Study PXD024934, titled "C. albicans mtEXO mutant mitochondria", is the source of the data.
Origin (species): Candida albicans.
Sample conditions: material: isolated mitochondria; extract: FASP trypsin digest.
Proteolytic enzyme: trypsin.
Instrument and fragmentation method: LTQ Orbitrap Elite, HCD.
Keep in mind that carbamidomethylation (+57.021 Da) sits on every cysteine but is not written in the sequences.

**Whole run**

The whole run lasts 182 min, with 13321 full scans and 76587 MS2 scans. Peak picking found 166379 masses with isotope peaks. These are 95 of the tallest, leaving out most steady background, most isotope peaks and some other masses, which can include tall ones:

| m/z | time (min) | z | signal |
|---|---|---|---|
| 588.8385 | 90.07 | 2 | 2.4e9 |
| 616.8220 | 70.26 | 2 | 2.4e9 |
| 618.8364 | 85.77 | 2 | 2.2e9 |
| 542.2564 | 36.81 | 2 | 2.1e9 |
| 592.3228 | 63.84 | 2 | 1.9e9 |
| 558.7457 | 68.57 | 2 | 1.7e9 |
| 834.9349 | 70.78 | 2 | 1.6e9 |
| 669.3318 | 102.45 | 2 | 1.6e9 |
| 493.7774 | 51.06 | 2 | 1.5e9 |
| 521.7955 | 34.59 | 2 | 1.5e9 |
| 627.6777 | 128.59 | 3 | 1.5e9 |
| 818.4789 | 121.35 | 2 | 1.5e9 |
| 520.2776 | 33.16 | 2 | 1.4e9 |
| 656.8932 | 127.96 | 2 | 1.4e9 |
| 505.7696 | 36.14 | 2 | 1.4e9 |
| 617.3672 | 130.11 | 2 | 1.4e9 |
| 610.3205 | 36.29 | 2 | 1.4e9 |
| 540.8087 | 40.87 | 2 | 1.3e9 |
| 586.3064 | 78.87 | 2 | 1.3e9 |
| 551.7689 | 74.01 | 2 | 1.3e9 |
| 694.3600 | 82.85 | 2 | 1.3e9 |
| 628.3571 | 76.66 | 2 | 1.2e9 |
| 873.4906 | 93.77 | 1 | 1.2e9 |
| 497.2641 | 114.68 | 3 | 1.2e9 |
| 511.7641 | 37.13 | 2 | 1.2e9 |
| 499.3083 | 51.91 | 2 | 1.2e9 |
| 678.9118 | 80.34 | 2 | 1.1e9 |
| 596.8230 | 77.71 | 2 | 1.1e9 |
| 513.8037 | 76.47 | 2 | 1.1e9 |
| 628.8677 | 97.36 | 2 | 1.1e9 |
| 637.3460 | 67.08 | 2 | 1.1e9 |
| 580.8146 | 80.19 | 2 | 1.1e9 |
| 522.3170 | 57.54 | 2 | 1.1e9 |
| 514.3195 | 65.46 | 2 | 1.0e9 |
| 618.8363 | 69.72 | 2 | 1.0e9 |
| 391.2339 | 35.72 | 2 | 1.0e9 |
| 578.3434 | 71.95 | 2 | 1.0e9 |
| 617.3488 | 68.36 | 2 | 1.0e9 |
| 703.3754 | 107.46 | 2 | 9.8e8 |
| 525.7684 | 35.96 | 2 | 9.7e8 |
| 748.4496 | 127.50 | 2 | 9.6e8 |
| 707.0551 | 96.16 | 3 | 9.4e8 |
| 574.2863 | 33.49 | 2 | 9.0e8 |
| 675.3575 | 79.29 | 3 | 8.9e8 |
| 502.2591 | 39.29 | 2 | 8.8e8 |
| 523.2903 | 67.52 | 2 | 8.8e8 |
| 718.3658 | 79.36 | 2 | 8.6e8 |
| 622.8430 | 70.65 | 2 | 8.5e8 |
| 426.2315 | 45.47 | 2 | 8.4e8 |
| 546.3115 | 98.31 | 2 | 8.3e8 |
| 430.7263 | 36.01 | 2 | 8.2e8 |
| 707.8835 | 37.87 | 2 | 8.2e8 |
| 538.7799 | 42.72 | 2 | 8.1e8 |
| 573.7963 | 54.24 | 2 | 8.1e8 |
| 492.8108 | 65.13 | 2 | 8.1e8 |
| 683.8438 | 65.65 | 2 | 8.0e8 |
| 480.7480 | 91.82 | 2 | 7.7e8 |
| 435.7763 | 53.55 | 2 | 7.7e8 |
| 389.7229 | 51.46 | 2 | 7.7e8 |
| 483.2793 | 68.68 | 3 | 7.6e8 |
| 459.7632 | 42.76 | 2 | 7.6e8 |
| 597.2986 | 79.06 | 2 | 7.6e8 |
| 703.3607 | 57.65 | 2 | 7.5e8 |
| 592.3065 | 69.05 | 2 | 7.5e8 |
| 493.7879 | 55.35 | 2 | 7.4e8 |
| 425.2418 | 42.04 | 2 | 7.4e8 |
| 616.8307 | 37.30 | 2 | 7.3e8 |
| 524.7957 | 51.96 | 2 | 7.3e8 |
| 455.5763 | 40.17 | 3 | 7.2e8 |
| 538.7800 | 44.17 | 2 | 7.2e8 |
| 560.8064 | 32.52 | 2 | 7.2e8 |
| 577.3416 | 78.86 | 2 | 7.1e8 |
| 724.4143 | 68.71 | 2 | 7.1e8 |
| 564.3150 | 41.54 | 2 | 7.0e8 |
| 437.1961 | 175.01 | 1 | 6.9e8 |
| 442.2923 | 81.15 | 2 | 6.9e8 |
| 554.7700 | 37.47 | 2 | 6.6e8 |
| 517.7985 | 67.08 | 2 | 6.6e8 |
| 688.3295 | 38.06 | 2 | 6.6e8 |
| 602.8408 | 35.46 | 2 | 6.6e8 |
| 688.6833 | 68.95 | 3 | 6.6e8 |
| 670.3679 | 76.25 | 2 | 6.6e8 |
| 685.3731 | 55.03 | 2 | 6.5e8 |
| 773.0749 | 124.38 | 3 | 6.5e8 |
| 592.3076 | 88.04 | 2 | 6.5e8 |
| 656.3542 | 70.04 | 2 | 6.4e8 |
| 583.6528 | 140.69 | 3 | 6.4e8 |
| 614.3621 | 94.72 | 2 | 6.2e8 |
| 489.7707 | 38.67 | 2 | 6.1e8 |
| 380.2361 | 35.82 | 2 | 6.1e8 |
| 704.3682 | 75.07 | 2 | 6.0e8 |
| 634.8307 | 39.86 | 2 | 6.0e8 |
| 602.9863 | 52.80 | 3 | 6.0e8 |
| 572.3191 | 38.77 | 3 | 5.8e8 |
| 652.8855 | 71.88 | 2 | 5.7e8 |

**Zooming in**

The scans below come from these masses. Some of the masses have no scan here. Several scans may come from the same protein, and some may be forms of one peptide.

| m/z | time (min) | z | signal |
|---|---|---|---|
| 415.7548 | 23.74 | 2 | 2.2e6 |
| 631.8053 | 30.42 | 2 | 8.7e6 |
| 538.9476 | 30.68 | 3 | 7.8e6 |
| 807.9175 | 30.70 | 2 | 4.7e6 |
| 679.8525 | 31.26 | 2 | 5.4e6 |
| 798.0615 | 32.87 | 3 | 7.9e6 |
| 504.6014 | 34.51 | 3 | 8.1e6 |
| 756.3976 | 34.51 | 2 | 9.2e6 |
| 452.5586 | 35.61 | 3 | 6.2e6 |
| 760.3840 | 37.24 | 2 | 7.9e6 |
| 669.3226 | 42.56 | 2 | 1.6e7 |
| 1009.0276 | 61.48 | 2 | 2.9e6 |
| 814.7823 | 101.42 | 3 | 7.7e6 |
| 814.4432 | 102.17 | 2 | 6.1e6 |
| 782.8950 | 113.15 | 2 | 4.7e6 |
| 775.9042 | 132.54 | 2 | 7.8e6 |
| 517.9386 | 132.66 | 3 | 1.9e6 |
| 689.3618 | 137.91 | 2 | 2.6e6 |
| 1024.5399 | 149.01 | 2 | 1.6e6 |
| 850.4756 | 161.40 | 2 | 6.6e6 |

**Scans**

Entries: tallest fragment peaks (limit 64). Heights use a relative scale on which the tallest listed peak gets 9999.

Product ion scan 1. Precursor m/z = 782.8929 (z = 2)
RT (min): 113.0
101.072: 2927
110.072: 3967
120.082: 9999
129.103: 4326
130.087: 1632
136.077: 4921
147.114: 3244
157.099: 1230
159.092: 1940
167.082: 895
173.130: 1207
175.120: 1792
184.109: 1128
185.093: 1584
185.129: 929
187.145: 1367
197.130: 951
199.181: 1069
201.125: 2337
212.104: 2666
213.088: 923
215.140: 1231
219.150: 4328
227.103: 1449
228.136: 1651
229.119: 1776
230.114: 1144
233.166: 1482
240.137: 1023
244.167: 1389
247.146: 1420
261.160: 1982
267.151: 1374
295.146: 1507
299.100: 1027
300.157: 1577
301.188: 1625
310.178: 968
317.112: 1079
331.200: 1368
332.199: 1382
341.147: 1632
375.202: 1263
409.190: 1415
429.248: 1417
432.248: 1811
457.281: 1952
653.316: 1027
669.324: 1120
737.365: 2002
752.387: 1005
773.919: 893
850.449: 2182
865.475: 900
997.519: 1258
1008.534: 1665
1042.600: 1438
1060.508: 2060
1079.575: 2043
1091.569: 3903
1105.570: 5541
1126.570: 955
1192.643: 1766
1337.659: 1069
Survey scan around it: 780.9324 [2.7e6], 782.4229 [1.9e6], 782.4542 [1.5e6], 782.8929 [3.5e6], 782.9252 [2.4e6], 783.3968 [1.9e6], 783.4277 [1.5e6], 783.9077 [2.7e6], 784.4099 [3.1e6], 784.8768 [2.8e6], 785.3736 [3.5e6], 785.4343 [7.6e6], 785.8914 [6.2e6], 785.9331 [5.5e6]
Ranked matches:
1. LNPNEFLTLTSCR: very likely
Peak identities:
y1: 175.120
y6: 737.365
y7: 850.449
y8: 997.519
y9: 1126.570
y11: 1337.659
b2: 228.136
imm. F: 120.082

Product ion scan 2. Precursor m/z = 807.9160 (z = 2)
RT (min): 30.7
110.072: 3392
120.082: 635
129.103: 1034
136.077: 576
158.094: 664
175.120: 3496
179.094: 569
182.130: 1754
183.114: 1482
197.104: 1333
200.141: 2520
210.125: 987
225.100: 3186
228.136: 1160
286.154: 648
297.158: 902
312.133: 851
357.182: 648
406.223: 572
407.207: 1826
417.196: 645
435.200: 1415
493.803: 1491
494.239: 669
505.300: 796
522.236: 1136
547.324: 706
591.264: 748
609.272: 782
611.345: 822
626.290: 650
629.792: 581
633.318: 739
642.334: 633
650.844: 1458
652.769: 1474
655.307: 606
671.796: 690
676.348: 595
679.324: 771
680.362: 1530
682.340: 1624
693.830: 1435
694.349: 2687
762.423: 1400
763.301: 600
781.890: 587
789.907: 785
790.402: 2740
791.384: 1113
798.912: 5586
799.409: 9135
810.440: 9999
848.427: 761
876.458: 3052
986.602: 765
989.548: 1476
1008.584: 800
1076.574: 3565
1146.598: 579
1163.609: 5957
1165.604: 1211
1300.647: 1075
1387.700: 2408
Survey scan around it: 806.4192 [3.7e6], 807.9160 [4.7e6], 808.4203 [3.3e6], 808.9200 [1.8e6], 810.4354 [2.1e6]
Ranked matches:
1. QVSHSSINSQSTAIR: near certain
Peak identities:
y1: 175.120
y5: 547.324
y7: 762.423
y8: 876.458
y9: 989.548
y10: 1076.574
y11: 1163.609
y12^2+: 650.844
y13: 1387.700
y13^2+: 694.349
b2: 228.136
b6: 626.290
y1-NH3: 158.094
b2-H2O: 210.125
b3-H2O: 297.158
b4-NH3: 435.200
b5-NH3: 522.236
b6-NH3: 609.272
b13-H2O^2+: 655.307
a2: 200.141
prec-H2O^2+: 798.912
prec-NH3^2+: 799.409
internal SH-CO: 197.104
internal SH: 225.100
internal SHS: 312.133
imm. H: 110.072

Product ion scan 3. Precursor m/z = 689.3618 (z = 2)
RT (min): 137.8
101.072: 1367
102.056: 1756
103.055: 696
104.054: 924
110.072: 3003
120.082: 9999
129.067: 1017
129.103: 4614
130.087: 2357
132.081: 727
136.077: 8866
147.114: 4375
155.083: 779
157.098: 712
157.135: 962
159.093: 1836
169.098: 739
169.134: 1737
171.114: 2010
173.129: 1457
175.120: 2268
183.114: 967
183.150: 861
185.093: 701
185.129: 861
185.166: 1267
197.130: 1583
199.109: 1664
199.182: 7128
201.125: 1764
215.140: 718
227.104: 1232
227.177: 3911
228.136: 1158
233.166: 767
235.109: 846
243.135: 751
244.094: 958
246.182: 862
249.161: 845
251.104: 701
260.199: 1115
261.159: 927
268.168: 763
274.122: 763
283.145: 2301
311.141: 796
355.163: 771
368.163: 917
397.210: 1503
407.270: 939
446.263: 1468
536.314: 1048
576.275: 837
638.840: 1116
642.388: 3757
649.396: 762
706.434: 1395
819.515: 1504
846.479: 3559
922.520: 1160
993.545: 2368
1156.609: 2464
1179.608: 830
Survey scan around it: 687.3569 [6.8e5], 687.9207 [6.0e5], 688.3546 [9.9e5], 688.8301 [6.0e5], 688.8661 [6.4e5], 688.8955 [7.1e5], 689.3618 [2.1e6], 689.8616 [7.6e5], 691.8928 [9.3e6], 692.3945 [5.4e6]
Ranked matches:
1. TPEQCILEFLK: near certain
Peak identities:
y1: 147.114
y2: 260.199
y3: 407.270
y4: 536.314
y5: 649.396
y7: 922.520
y9: 1179.608
y10^2+: 638.840
b2: 199.109
y1-H2O: 129.103
y1-NH3: 130.087
a2: 171.114
internal PEQ: 355.163
imm. Q: 101.072
imm. E: 102.056
imm. F: 120.082

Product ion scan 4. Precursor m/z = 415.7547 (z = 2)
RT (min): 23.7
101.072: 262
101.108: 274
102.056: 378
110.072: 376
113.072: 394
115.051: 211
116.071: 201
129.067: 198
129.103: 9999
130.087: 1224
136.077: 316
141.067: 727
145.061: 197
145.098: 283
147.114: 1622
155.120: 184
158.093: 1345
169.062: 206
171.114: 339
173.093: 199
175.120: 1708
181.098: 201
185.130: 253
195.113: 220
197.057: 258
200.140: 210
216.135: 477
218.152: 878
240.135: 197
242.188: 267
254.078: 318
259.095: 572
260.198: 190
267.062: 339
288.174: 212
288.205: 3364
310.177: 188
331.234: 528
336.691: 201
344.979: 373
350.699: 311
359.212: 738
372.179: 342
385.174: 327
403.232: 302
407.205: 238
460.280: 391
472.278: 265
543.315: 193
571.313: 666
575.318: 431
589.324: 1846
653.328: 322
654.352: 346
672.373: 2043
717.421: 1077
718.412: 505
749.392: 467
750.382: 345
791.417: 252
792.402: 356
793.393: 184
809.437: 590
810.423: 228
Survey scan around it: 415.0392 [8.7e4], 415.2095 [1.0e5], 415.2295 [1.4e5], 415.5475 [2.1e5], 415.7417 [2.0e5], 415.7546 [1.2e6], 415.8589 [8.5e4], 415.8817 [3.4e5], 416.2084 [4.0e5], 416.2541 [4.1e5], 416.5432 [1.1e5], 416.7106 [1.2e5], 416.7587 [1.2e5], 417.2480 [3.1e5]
Ranked matches:
1. LKEELAK: very likely
Peak identities:
y1: 147.114
y2: 218.152
y3: 331.234
y4: 460.280
y5: 589.324
y6: 717.421
y6^2+: 359.212
b2: 242.188
y1-H2O: 129.103
y1-NH3: 130.087
y2-H2O: 200.140
y5-H2O: 571.313
y6-NH3^2+: 350.699
internal EEL: 372.179
imm. K: 101.108
imm. E: 102.056

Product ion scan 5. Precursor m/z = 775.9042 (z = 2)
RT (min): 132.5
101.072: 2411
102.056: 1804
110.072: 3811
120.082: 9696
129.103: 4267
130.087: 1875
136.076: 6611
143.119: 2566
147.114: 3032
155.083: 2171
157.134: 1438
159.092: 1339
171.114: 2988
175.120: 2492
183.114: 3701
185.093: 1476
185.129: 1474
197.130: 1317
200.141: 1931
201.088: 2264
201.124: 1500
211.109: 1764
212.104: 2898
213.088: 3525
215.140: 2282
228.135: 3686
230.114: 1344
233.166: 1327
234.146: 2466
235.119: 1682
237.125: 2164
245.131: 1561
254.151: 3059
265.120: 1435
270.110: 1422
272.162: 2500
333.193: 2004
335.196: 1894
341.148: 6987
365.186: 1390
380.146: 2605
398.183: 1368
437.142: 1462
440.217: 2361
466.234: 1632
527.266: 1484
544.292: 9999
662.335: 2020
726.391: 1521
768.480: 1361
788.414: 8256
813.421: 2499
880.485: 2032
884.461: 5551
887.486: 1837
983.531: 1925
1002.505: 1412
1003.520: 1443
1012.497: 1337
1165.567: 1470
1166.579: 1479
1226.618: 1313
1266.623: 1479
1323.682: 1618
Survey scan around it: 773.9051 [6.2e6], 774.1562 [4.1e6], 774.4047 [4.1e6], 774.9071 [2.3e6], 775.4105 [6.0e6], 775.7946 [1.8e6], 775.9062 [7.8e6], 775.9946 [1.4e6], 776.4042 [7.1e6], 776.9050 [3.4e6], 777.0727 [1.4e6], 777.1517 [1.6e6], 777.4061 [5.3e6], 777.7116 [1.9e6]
Ranked matches:
1. LNPDQVASFLMTSK: near certain
Peak identities:
y1: 147.114
y2: 234.146
y3: 335.196
y4: 466.234
y6: 726.391
y7: 813.421
y8: 884.461
y9: 983.531
y11: 1226.618
y12: 1323.682
y12^2+: 662.335
b2: 228.135
b4: 440.217
y1-H2O: 129.103
y1-NH3: 130.087
b2-NH3: 211.109
a2: 200.141
internal PDQ: 341.148
imm. Q: 101.072
imm. F: 120.082
Likely co-fragmented peptide: LGITYDVPFPNWK, charge 2, m/z 775.41; its peaks: b2 171.114, y2 333.193, y4 544.292, y6 788.414, y7 887.486, y8 1002.505, y10 1266.623

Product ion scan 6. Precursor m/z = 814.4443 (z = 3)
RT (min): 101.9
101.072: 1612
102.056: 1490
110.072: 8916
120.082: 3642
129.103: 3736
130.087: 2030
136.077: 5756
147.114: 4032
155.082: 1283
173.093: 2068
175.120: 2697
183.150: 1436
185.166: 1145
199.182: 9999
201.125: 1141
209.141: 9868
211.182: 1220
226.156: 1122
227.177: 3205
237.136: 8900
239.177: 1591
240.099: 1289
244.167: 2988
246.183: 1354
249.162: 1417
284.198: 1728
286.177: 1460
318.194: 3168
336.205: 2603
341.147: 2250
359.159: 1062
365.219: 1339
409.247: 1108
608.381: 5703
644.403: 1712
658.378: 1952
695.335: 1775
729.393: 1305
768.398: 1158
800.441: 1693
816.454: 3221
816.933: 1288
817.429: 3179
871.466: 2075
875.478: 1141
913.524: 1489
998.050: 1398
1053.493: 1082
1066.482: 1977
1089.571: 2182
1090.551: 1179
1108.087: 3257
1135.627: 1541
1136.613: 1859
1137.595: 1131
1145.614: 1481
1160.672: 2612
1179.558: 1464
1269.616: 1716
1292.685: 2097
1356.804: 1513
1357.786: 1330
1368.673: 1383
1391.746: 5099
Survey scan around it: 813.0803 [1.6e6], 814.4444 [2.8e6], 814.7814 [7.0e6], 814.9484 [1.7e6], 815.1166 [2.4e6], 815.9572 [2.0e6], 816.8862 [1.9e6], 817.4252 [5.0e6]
Ranked matches:
1. LIGYTQSGQHPVPGLADVPGPLPK: very likely
Peak identities:
y1: 147.114
y2: 244.167
y6: 608.381
y12: 1160.672
y14: 1356.804
y20^2+: 998.050
y22^2+: 1108.087
b2: 227.177
b3: 284.198
y1-H2O: 129.103
y1-NH3: 130.087
y2-H2O: 226.156
a2: 199.182
internal PGPL: 365.219
imm. Q: 101.072
imm. H: 110.072
imm. Y: 136.077
Likely co-fragmented peptide: HVVFGEVTDGLDIVK, charge 2, m/z 814.44; its peaks: b2 237.136, y2 246.183, b3 336.205, y6 644.403, y11 1145.614, b12 1269.616, y12 1292.685, y13 1391.746

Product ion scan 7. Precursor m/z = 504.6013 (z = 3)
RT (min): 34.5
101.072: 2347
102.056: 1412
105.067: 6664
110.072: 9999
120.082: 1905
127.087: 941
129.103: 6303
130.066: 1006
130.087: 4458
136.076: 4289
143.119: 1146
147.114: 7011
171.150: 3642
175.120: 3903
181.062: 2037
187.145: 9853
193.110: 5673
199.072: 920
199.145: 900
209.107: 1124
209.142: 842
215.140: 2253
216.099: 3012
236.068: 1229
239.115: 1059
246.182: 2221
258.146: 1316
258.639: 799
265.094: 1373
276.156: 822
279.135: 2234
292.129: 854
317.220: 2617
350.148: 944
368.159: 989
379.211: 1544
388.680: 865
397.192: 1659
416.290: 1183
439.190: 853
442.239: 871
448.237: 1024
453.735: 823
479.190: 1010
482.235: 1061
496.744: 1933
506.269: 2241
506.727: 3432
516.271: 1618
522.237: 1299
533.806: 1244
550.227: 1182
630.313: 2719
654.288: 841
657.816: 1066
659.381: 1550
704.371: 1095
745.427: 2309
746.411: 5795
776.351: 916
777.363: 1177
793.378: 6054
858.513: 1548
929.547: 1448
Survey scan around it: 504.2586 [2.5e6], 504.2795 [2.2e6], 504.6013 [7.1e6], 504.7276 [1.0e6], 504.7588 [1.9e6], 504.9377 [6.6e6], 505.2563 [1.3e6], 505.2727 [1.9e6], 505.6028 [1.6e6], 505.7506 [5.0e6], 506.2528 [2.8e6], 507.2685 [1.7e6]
Ranked matches:
1. SQETHALSNQVAVK: near certain
Peak identities:
y1: 147.114
y2: 246.182
y3: 317.220
y4: 416.290
y7: 745.427
y8: 858.513
y9: 929.547
y10^2+: 533.806
b2: 216.099
b5^2+: 292.129
b6: 654.288
y1-H2O: 129.103
y1-NH3: 130.087
y13-NH3^2+: 704.371
b2-NH3: 199.072
internal ETH-H2O: 350.148
internal ETH: 368.159
imm. Q: 101.072
imm. E: 102.056
imm. H: 110.072

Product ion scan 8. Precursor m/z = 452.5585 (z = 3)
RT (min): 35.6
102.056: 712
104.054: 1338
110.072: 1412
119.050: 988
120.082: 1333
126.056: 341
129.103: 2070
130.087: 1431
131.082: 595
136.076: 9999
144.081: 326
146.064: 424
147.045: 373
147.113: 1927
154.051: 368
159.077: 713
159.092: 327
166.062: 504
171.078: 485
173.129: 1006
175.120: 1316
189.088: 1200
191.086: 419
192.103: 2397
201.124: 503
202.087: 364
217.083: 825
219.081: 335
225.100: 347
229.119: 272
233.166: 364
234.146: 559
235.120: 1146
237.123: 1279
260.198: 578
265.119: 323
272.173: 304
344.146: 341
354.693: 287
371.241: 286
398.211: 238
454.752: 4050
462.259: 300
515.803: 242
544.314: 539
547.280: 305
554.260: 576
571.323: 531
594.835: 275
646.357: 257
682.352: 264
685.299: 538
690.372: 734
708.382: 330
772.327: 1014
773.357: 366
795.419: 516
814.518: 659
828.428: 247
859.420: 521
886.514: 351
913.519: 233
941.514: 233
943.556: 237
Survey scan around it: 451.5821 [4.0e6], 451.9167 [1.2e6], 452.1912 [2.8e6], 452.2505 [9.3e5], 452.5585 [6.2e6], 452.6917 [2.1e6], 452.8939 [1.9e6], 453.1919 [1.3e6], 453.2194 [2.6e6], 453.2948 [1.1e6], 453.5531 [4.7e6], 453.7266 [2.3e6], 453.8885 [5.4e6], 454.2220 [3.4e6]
Ranked matches:
1. ASSSDLSHAEVPR: near certain
Peak identities:
y1: 175.120
y2: 272.173
y3: 371.241
y5: 571.323
y6: 708.382
y6^2+: 354.693
y7: 795.419
y7^2+: 398.211
y8^2+: 454.752
b2: 159.077
y6-H2O: 690.372
a2: 131.082
imm. E: 102.056
imm. H: 110.072

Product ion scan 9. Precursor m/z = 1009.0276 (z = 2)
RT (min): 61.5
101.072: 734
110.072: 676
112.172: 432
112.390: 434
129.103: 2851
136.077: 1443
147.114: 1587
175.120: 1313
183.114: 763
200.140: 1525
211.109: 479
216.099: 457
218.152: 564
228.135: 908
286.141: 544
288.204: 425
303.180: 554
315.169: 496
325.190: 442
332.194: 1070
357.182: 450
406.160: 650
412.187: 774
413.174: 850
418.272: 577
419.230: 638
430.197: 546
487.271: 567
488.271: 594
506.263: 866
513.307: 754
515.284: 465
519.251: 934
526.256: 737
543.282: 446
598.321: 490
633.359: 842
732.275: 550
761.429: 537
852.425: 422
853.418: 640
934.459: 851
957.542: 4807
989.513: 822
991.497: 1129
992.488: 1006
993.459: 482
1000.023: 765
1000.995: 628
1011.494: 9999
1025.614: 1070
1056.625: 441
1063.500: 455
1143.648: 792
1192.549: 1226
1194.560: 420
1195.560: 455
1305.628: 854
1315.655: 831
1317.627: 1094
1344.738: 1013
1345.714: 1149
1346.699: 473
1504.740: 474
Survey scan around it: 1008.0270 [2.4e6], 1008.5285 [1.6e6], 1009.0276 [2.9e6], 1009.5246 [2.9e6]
Ranked matches:
1. QVSDIQNSSVPVQSQSIAK at M+2: toss-up
2. QVSDIQN(+0.98)SSVPVQSQSIAK at M+1: toss-up
A deamidated peptide is hard to tell from a heavier isotope of the unmodified one.
Peak identities (best match):
y1: 147.114
y2: 218.152
y4: 418.272
y6: 633.359
y7: 761.429
y9: 957.542
y10: 1056.625
y11: 1143.648
y13: 1344.738
b2: 228.135
b3: 315.169
b4: 430.197
b5: 543.282
y1-H2O: 129.103
b2-NH3: 211.109
b4-H2O: 412.187
b4-NH3: 413.174
b5-NH3: 526.256
a1: 101.072
a2: 200.140
a5: 515.284
internal PVQ: 325.190
internal DIQ: 357.182

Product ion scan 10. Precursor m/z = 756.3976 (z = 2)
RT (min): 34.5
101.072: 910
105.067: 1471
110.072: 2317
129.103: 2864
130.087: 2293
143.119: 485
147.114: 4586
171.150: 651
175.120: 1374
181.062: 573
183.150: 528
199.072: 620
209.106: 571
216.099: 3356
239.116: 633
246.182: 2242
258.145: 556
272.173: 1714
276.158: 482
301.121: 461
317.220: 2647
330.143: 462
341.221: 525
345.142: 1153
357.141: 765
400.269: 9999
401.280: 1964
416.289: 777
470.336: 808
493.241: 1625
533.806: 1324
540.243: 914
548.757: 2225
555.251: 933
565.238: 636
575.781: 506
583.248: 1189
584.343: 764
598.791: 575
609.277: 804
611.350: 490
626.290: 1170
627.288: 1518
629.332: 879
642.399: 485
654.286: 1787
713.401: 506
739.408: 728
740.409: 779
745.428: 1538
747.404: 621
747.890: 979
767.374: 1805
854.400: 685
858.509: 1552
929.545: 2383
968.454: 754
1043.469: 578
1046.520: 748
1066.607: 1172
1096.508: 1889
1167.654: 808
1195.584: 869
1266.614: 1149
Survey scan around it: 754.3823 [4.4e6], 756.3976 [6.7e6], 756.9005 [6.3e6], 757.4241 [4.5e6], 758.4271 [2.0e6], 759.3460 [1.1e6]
The same neutral mass as scan 7, in a different charge state and at about the same time. Recurring here: scan 7's y1, y2, y3, y4, y7, y8, y9 and y10^2+.
Ranked matches:
1. SQETHALSNQVAVK: near certain
Peak identities:
y1: 147.114
y2: 246.182
y3: 317.220
y4: 416.289
y7: 745.428
y8: 858.509
y9: 929.545
y10: 1066.607
y10^2+: 533.806
y11: 1167.654
b2: 216.099
b3: 345.142
b5: 583.248
b6: 654.286
b7: 767.374
b8: 854.400
b9: 968.454
b10: 1096.508
b10^2+: 548.757
b11: 1195.584
b12: 1266.614
y1-H2O: 129.103
y1-NH3: 130.087
b2-NH3: 199.072
b5-H2O: 565.238
b10-NH3^2+: 540.243
a5: 555.251
a6: 626.290
prec-NH3^2+: 747.890
internal HA: 209.106
internal TH: 239.116
internal SNQ: 330.143
imm. Q: 101.072
imm. H: 110.072

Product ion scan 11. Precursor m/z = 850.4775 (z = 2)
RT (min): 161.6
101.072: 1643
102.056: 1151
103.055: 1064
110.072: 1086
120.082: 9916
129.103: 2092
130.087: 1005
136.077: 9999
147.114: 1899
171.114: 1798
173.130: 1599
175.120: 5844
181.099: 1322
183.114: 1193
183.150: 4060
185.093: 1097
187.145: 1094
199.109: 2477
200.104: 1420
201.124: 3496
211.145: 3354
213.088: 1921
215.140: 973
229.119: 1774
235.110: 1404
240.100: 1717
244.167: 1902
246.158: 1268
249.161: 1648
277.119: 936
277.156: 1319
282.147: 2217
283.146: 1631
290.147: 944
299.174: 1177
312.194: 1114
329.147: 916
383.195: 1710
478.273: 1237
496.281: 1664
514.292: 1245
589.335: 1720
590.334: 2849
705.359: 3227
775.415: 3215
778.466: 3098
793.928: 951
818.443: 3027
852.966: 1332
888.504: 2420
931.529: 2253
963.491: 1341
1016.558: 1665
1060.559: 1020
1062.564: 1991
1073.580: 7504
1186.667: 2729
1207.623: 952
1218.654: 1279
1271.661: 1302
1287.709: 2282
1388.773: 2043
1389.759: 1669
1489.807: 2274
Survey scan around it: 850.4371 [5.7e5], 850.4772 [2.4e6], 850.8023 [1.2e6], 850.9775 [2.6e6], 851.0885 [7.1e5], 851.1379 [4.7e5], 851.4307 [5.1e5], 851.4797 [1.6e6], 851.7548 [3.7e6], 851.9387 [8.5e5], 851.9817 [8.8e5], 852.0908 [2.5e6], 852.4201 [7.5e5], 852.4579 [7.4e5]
Ranked matches:
1. LPTTTLGQIWSLVDR: near certain
Peak identities:
y1: 175.120
y2: 290.147
y5: 589.335
y6: 775.415
y7: 888.504
y8: 1016.558
y9: 1073.580
y10: 1186.667
y11: 1287.709
y12: 1388.773
y13: 1489.807
y14^2+: 793.928
b2: 211.145
b3: 312.194
b5: 514.292
b5-H2O: 496.281
a2: 183.150
internal LGQ: 299.174
imm. Q: 101.072

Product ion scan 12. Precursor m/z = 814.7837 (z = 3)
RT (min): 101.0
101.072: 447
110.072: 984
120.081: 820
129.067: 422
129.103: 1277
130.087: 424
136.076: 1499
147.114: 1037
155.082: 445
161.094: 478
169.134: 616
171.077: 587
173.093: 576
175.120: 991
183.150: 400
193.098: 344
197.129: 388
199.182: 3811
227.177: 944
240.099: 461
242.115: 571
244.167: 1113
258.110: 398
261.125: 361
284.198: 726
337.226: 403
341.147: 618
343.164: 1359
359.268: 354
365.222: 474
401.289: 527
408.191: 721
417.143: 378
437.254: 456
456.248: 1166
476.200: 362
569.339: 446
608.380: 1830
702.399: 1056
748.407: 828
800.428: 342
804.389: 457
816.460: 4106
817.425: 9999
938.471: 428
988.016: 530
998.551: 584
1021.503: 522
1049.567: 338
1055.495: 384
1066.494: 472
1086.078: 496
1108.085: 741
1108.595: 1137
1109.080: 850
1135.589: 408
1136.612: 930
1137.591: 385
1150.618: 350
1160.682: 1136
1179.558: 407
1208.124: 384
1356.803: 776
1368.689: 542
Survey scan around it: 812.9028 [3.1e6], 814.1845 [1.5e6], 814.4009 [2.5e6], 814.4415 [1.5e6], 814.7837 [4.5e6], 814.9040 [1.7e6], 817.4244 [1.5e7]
Ranked matches:
1. LIGYTQSGQHPVPGLADVPGPLPK at M+1: likely
Peak identities:
y1: 147.114
y2: 244.167
y6: 608.380
y12: 1160.682
y14: 1356.803
y22^2+: 1108.085
b2: 227.177
b3: 284.198
y1-H2O: 129.103
y1-NH3: 130.087
a2: 199.182
internal PGPL: 365.222
imm. Q: 101.072
imm. H: 110.072
imm. Y: 136.076
y22^2+ 13C: 1108.595

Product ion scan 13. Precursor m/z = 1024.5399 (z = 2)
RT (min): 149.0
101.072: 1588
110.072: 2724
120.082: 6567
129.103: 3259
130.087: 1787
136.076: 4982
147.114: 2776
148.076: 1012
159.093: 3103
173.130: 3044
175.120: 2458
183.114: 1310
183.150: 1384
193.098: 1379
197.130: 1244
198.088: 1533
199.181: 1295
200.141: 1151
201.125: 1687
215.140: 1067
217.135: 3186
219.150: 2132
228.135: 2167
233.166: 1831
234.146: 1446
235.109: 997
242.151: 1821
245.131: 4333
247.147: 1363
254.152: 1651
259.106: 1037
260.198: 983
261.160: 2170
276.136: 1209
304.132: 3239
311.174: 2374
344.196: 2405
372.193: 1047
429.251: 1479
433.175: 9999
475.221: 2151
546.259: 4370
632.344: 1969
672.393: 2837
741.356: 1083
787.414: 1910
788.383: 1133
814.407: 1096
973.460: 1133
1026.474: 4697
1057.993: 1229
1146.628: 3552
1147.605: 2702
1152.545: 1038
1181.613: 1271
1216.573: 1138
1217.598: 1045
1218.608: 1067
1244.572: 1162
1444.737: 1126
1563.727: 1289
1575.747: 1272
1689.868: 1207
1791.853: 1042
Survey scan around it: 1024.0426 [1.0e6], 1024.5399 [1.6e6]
Ranked matches: no peptide assigned

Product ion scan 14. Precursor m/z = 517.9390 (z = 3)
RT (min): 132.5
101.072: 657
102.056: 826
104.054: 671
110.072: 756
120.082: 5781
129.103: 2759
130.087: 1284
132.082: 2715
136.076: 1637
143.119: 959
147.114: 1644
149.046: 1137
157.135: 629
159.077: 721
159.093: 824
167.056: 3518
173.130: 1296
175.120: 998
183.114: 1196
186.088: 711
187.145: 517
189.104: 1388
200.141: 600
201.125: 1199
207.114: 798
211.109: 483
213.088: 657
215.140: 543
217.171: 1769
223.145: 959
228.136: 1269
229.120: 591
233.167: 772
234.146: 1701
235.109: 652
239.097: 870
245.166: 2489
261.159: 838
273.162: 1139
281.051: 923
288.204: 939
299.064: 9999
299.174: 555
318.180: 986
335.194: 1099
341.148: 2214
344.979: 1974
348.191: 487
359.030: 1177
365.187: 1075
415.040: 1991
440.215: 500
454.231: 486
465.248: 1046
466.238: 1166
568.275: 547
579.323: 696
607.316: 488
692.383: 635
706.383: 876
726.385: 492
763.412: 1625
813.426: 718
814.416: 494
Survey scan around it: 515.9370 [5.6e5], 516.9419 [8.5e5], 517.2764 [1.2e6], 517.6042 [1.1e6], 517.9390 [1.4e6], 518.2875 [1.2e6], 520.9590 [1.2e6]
Ranked matches:
1. LNPDQVASFLMTSK at M+1: near certain
Peak identities:
y1: 147.114
y2: 234.146
y3: 335.194
y4: 466.238
y5: 579.323
y6: 726.385
y7: 813.426
b2: 228.136
b4: 440.215
b5: 568.275
y1-H2O: 129.103
y1-NH3: 130.087
y3-H2O^2+: 159.093
b2-NH3: 211.109
a2: 200.141
internal QVA: 299.174
internal PDQ: 341.148
internal SFL: 348.191
imm. Q: 101.072
imm. M: 104.054
imm. F: 120.082

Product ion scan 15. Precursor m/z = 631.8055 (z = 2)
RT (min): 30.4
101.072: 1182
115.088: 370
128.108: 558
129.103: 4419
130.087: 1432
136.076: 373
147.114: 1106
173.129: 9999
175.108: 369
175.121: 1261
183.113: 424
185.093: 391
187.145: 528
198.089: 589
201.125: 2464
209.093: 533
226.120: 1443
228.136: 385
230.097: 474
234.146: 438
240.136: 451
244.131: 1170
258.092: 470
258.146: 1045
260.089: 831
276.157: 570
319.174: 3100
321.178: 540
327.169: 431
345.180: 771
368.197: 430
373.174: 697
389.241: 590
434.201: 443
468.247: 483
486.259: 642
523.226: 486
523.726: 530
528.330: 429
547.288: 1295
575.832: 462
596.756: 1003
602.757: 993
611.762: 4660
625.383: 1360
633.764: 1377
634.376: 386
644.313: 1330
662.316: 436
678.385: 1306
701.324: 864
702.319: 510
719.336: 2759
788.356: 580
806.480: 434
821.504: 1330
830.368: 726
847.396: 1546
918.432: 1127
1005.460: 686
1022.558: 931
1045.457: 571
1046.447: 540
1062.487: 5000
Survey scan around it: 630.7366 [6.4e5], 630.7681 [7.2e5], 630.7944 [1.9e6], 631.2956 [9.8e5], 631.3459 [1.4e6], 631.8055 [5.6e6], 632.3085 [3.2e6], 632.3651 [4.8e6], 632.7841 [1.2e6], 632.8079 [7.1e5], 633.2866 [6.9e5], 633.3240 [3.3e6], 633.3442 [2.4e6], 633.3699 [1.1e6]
Ranked matches:
1. TVGSAQGDLDGSR: near certain
Peak identities:
y1: 175.121
y3: 319.174
y4: 434.201
y5: 547.288
y6: 662.316
y7: 719.336
y8: 847.396
y9: 918.432
y10: 1005.460
y11: 1062.487
b2: 201.125
b3: 258.146
b4: 345.180
y6-H2O: 644.313
y7-H2O: 701.324
y7-NH3: 702.319
y8-NH3: 830.368
y11-NH3: 1045.457
y11-NH3^2+: 523.226
b2-H2O: 183.113
b3-H2O: 240.136
b4-H2O: 327.169
a2: 173.129
internal VGS-H2O: 226.120
internal VGS: 244.131
internal DGS: 260.089
internal LDGS: 373.174
imm. Q: 101.072
y11-NH3^2+ 13C: 523.726

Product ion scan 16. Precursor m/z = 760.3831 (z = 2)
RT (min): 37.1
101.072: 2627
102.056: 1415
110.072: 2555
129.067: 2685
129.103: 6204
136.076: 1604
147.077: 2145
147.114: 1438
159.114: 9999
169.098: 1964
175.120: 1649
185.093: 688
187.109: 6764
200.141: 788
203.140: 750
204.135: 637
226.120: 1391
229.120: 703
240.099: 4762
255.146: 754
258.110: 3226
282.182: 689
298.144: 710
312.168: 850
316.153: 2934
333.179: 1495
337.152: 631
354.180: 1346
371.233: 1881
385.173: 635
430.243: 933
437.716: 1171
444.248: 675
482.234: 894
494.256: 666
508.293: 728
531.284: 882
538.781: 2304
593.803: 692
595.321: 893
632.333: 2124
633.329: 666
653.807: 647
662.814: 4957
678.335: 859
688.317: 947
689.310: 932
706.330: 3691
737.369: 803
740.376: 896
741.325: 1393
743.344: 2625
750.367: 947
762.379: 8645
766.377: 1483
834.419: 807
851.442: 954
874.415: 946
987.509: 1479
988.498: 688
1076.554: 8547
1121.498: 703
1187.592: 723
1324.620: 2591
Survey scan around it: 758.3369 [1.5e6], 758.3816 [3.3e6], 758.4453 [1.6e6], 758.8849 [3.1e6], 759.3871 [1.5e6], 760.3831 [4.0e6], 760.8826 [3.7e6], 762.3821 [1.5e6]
Ranked matches:
1. SVEQPQQQSHPAIA: near certain
Peak identities:
y2: 203.140
y4: 371.233
y5: 508.293
y6: 595.321
y8: 851.442
y10: 1076.554
y10^2+: 538.781
b2: 187.109
b3: 316.153
y8-NH3: 834.419
y11-NH3: 1187.592
y11-H2O^2+: 593.803
b2-H2O: 169.098
b3-H2O: 298.144
a2: 159.114
internal PAI: 282.182
internal QPQ: 354.180
internal PQQQSH: 706.330
imm. Q: 101.072
imm. E: 102.056
imm. H: 110.072

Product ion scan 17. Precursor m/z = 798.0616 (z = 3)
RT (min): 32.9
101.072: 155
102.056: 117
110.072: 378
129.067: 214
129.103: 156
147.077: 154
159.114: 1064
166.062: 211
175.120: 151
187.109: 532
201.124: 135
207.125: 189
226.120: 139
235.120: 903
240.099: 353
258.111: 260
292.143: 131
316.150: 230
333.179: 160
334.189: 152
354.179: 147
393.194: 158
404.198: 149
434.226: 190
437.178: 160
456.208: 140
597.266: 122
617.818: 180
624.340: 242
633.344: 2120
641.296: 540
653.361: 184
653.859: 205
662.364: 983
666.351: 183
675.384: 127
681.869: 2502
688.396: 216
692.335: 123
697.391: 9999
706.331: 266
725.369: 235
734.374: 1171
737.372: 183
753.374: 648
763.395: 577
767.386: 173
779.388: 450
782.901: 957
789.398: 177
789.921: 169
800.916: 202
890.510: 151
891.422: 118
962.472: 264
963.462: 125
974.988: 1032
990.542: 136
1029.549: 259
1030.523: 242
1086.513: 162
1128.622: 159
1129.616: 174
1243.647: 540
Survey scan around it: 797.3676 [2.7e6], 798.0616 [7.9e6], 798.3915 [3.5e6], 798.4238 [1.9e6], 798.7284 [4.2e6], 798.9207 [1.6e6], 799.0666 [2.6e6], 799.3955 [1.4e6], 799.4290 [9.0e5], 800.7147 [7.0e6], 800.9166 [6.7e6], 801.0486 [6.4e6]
Relative to scan 16, the neutral mass is about 872.41 Da heavier. The peaks in common include scan 16's b2 and b3. Moved by the same mass, divided by the ion's charge: scan 16's y4 to 1243.647 (y12 here), y10^2+ to 974.988 (y18^2+ here).
Ranked matches:
1. SVEQPQQQSHPAIAAQNTSQSR: very likely
Peak identities:
y1: 175.120
y6: 692.335
y9: 962.472
y12: 1243.647
y14^2+: 734.374
y18^2+: 974.988
b2: 187.109
b3: 316.150
y14-H2O^2+: 725.369
y15-H2O^2+: 789.398
a2: 159.114
imm. Q: 101.072
imm. E: 102.056
imm. H: 110.072

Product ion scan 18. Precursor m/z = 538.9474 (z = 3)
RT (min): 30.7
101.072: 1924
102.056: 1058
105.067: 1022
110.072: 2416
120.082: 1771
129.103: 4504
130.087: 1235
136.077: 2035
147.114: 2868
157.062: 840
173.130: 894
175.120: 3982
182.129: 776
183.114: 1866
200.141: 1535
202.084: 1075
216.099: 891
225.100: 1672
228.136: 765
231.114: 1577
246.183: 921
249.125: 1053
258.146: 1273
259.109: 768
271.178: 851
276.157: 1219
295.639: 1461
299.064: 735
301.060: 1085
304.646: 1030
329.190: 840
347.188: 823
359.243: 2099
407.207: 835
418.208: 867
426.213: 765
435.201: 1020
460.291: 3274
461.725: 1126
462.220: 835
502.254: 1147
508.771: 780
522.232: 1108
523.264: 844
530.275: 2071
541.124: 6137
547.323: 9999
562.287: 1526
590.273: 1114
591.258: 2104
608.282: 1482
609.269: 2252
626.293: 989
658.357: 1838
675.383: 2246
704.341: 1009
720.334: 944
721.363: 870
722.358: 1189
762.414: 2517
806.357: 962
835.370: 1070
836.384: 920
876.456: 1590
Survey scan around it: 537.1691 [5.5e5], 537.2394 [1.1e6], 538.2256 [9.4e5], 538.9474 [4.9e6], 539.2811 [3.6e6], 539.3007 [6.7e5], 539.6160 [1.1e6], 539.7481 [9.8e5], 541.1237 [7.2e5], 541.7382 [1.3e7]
The same neutral mass as scan 2, in a different charge state and at about the same time. Recurring here: that scan's b2, b6, y1, y5, y7 and y8.
Ranked matches:
1. QVSHSSINSQSTAIR: near certain
Peak identities:
y1: 175.120
y3: 359.243
y4: 460.291
y5: 547.323
y6: 675.383
y7: 762.414
y8: 876.456
b2: 228.136
b6: 626.293
y2-NH3: 271.178
y6-NH3: 658.357
y6-H2O^2+: 329.190
y10-NH3^2+: 530.275
b4-NH3: 435.201
b5-NH3: 522.232
b6-H2O: 608.282
b6-NH3: 609.269
b6-H2O^2+: 304.646
b7-H2O: 721.363
b7-NH3: 722.358
b8-H2O^2+: 418.208
b9-H2O^2+: 461.725
b9-NH3^2+: 462.220
a1: 101.072
a2: 200.141
internal NS: 202.084
internal SQ: 216.099
internal SH: 225.100
imm. H: 110.072

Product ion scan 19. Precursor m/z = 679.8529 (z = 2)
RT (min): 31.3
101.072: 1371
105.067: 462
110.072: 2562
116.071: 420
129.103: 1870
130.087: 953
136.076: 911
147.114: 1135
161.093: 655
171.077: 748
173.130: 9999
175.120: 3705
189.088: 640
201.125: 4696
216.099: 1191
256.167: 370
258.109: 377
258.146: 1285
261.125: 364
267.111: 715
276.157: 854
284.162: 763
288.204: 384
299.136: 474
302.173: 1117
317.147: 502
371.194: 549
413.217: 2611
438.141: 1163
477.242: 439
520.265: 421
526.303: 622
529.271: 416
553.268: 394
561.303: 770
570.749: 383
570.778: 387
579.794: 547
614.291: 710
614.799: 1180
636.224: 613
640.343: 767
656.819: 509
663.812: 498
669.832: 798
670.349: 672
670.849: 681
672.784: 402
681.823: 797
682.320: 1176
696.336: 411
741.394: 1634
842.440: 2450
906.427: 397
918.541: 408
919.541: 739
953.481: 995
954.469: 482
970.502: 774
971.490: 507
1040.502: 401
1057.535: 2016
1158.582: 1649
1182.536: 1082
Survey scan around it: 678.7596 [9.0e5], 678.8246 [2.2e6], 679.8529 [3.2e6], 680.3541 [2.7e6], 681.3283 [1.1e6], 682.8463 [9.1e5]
Ranked matches:
1. SLTSQTTNLHEK: near certain
Peak identities:
y1: 147.114
y2: 276.157
y3: 413.217
y4: 526.303
y5: 640.343
y6: 741.394
y7: 842.440
y8: 970.502
y9: 1057.535
y9^2+: 529.271
y10: 1158.582
y10^2+: 579.794
b2: 201.125
b3: 302.173
y1-H2O: 129.103
y1-NH3: 130.087
y2-H2O: 258.146
y8-NH3: 953.481
y8-NH3^2+: 477.242
y9-NH3: 1040.502
y9-H2O^2+: 520.265
b3-H2O: 284.162
a2: 173.130
prec-H2O^2+: 670.849
internal TS-CO: 161.093
internal TS-H2O: 171.077
internal TS: 189.088
internal SQ: 216.099
internal HE: 267.111
internal TSQ-H2O: 299.136
internal TSQ: 317.147
imm. Q: 101.072
imm. H: 110.072

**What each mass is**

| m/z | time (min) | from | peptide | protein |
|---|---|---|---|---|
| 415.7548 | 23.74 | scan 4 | LKEELAK | - |
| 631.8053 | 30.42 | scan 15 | TVGSAQGDLDGSR | CTA3 |
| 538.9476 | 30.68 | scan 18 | QVSHSSINSQSTAIR | CTA3 |
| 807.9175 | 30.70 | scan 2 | QVSHSSINSQSTAIR | CTA3 |
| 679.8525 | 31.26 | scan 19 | SLTSQTTNLHEK | CTA3 |
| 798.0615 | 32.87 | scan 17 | SVEQPQQQSHPAIAAQNTSQSR | CTA3 |
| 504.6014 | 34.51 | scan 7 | SQETHALSNQVAVK | CTA3 |
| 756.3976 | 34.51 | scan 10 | SQETHALSNQVAVK | CTA3 |
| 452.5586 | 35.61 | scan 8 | ASSSDLSHAEVPR | CTA3 |
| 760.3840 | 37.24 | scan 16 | SVEQPQQQSHPAIA | CTA3 |
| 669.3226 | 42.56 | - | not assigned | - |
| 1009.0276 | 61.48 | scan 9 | QVSDIQNSSVPVQSQSIAK at M+2 (uncertain) | CTA3 |
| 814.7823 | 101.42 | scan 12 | LIGYTQSGQHPVPGLADVPGPLPK at M+1 (uncertain) | CTA3, if the peptide is right |
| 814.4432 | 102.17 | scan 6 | LIGYTQSGQHPVPGLADVPGPLPK | CTA3 |
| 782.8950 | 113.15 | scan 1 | LNPNEFLTLTSCR | Uncharacterized protein (A0A1D8PH73) |
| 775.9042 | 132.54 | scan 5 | LNPDQVASFLMTSK | CTA3 |
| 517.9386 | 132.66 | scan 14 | LNPDQVASFLMTSK at M+1 | CTA3 |
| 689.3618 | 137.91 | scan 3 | TPEQCILEFLK | Uncharacterized protein (A0A1D8PH73) |
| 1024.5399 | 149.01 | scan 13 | not assigned | - |
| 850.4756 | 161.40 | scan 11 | LPTTTLGQIWSLVDR | CTA3 |

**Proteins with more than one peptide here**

- Scans 1 and 3: 2 peptides of Uncharacterized protein (CAALFM_C204620WA, A0A1D8PH73). These scans cover residues 471-483 and 664-674 of its 971 residues.
- Scans 2, 5, 6, 7, 8, 9, 10, 11, 14, 15, 16, 17, 18 and 19: 11 peptides of Cta3p (CTA3, A0A1D8PF53). These scans cover residues 82-105, 163-175, 185-199, 239-275, 313-326, 411-429, 466-478, 634-645 and 755-768 of its 1296 residues. Scan 12 may belong here too.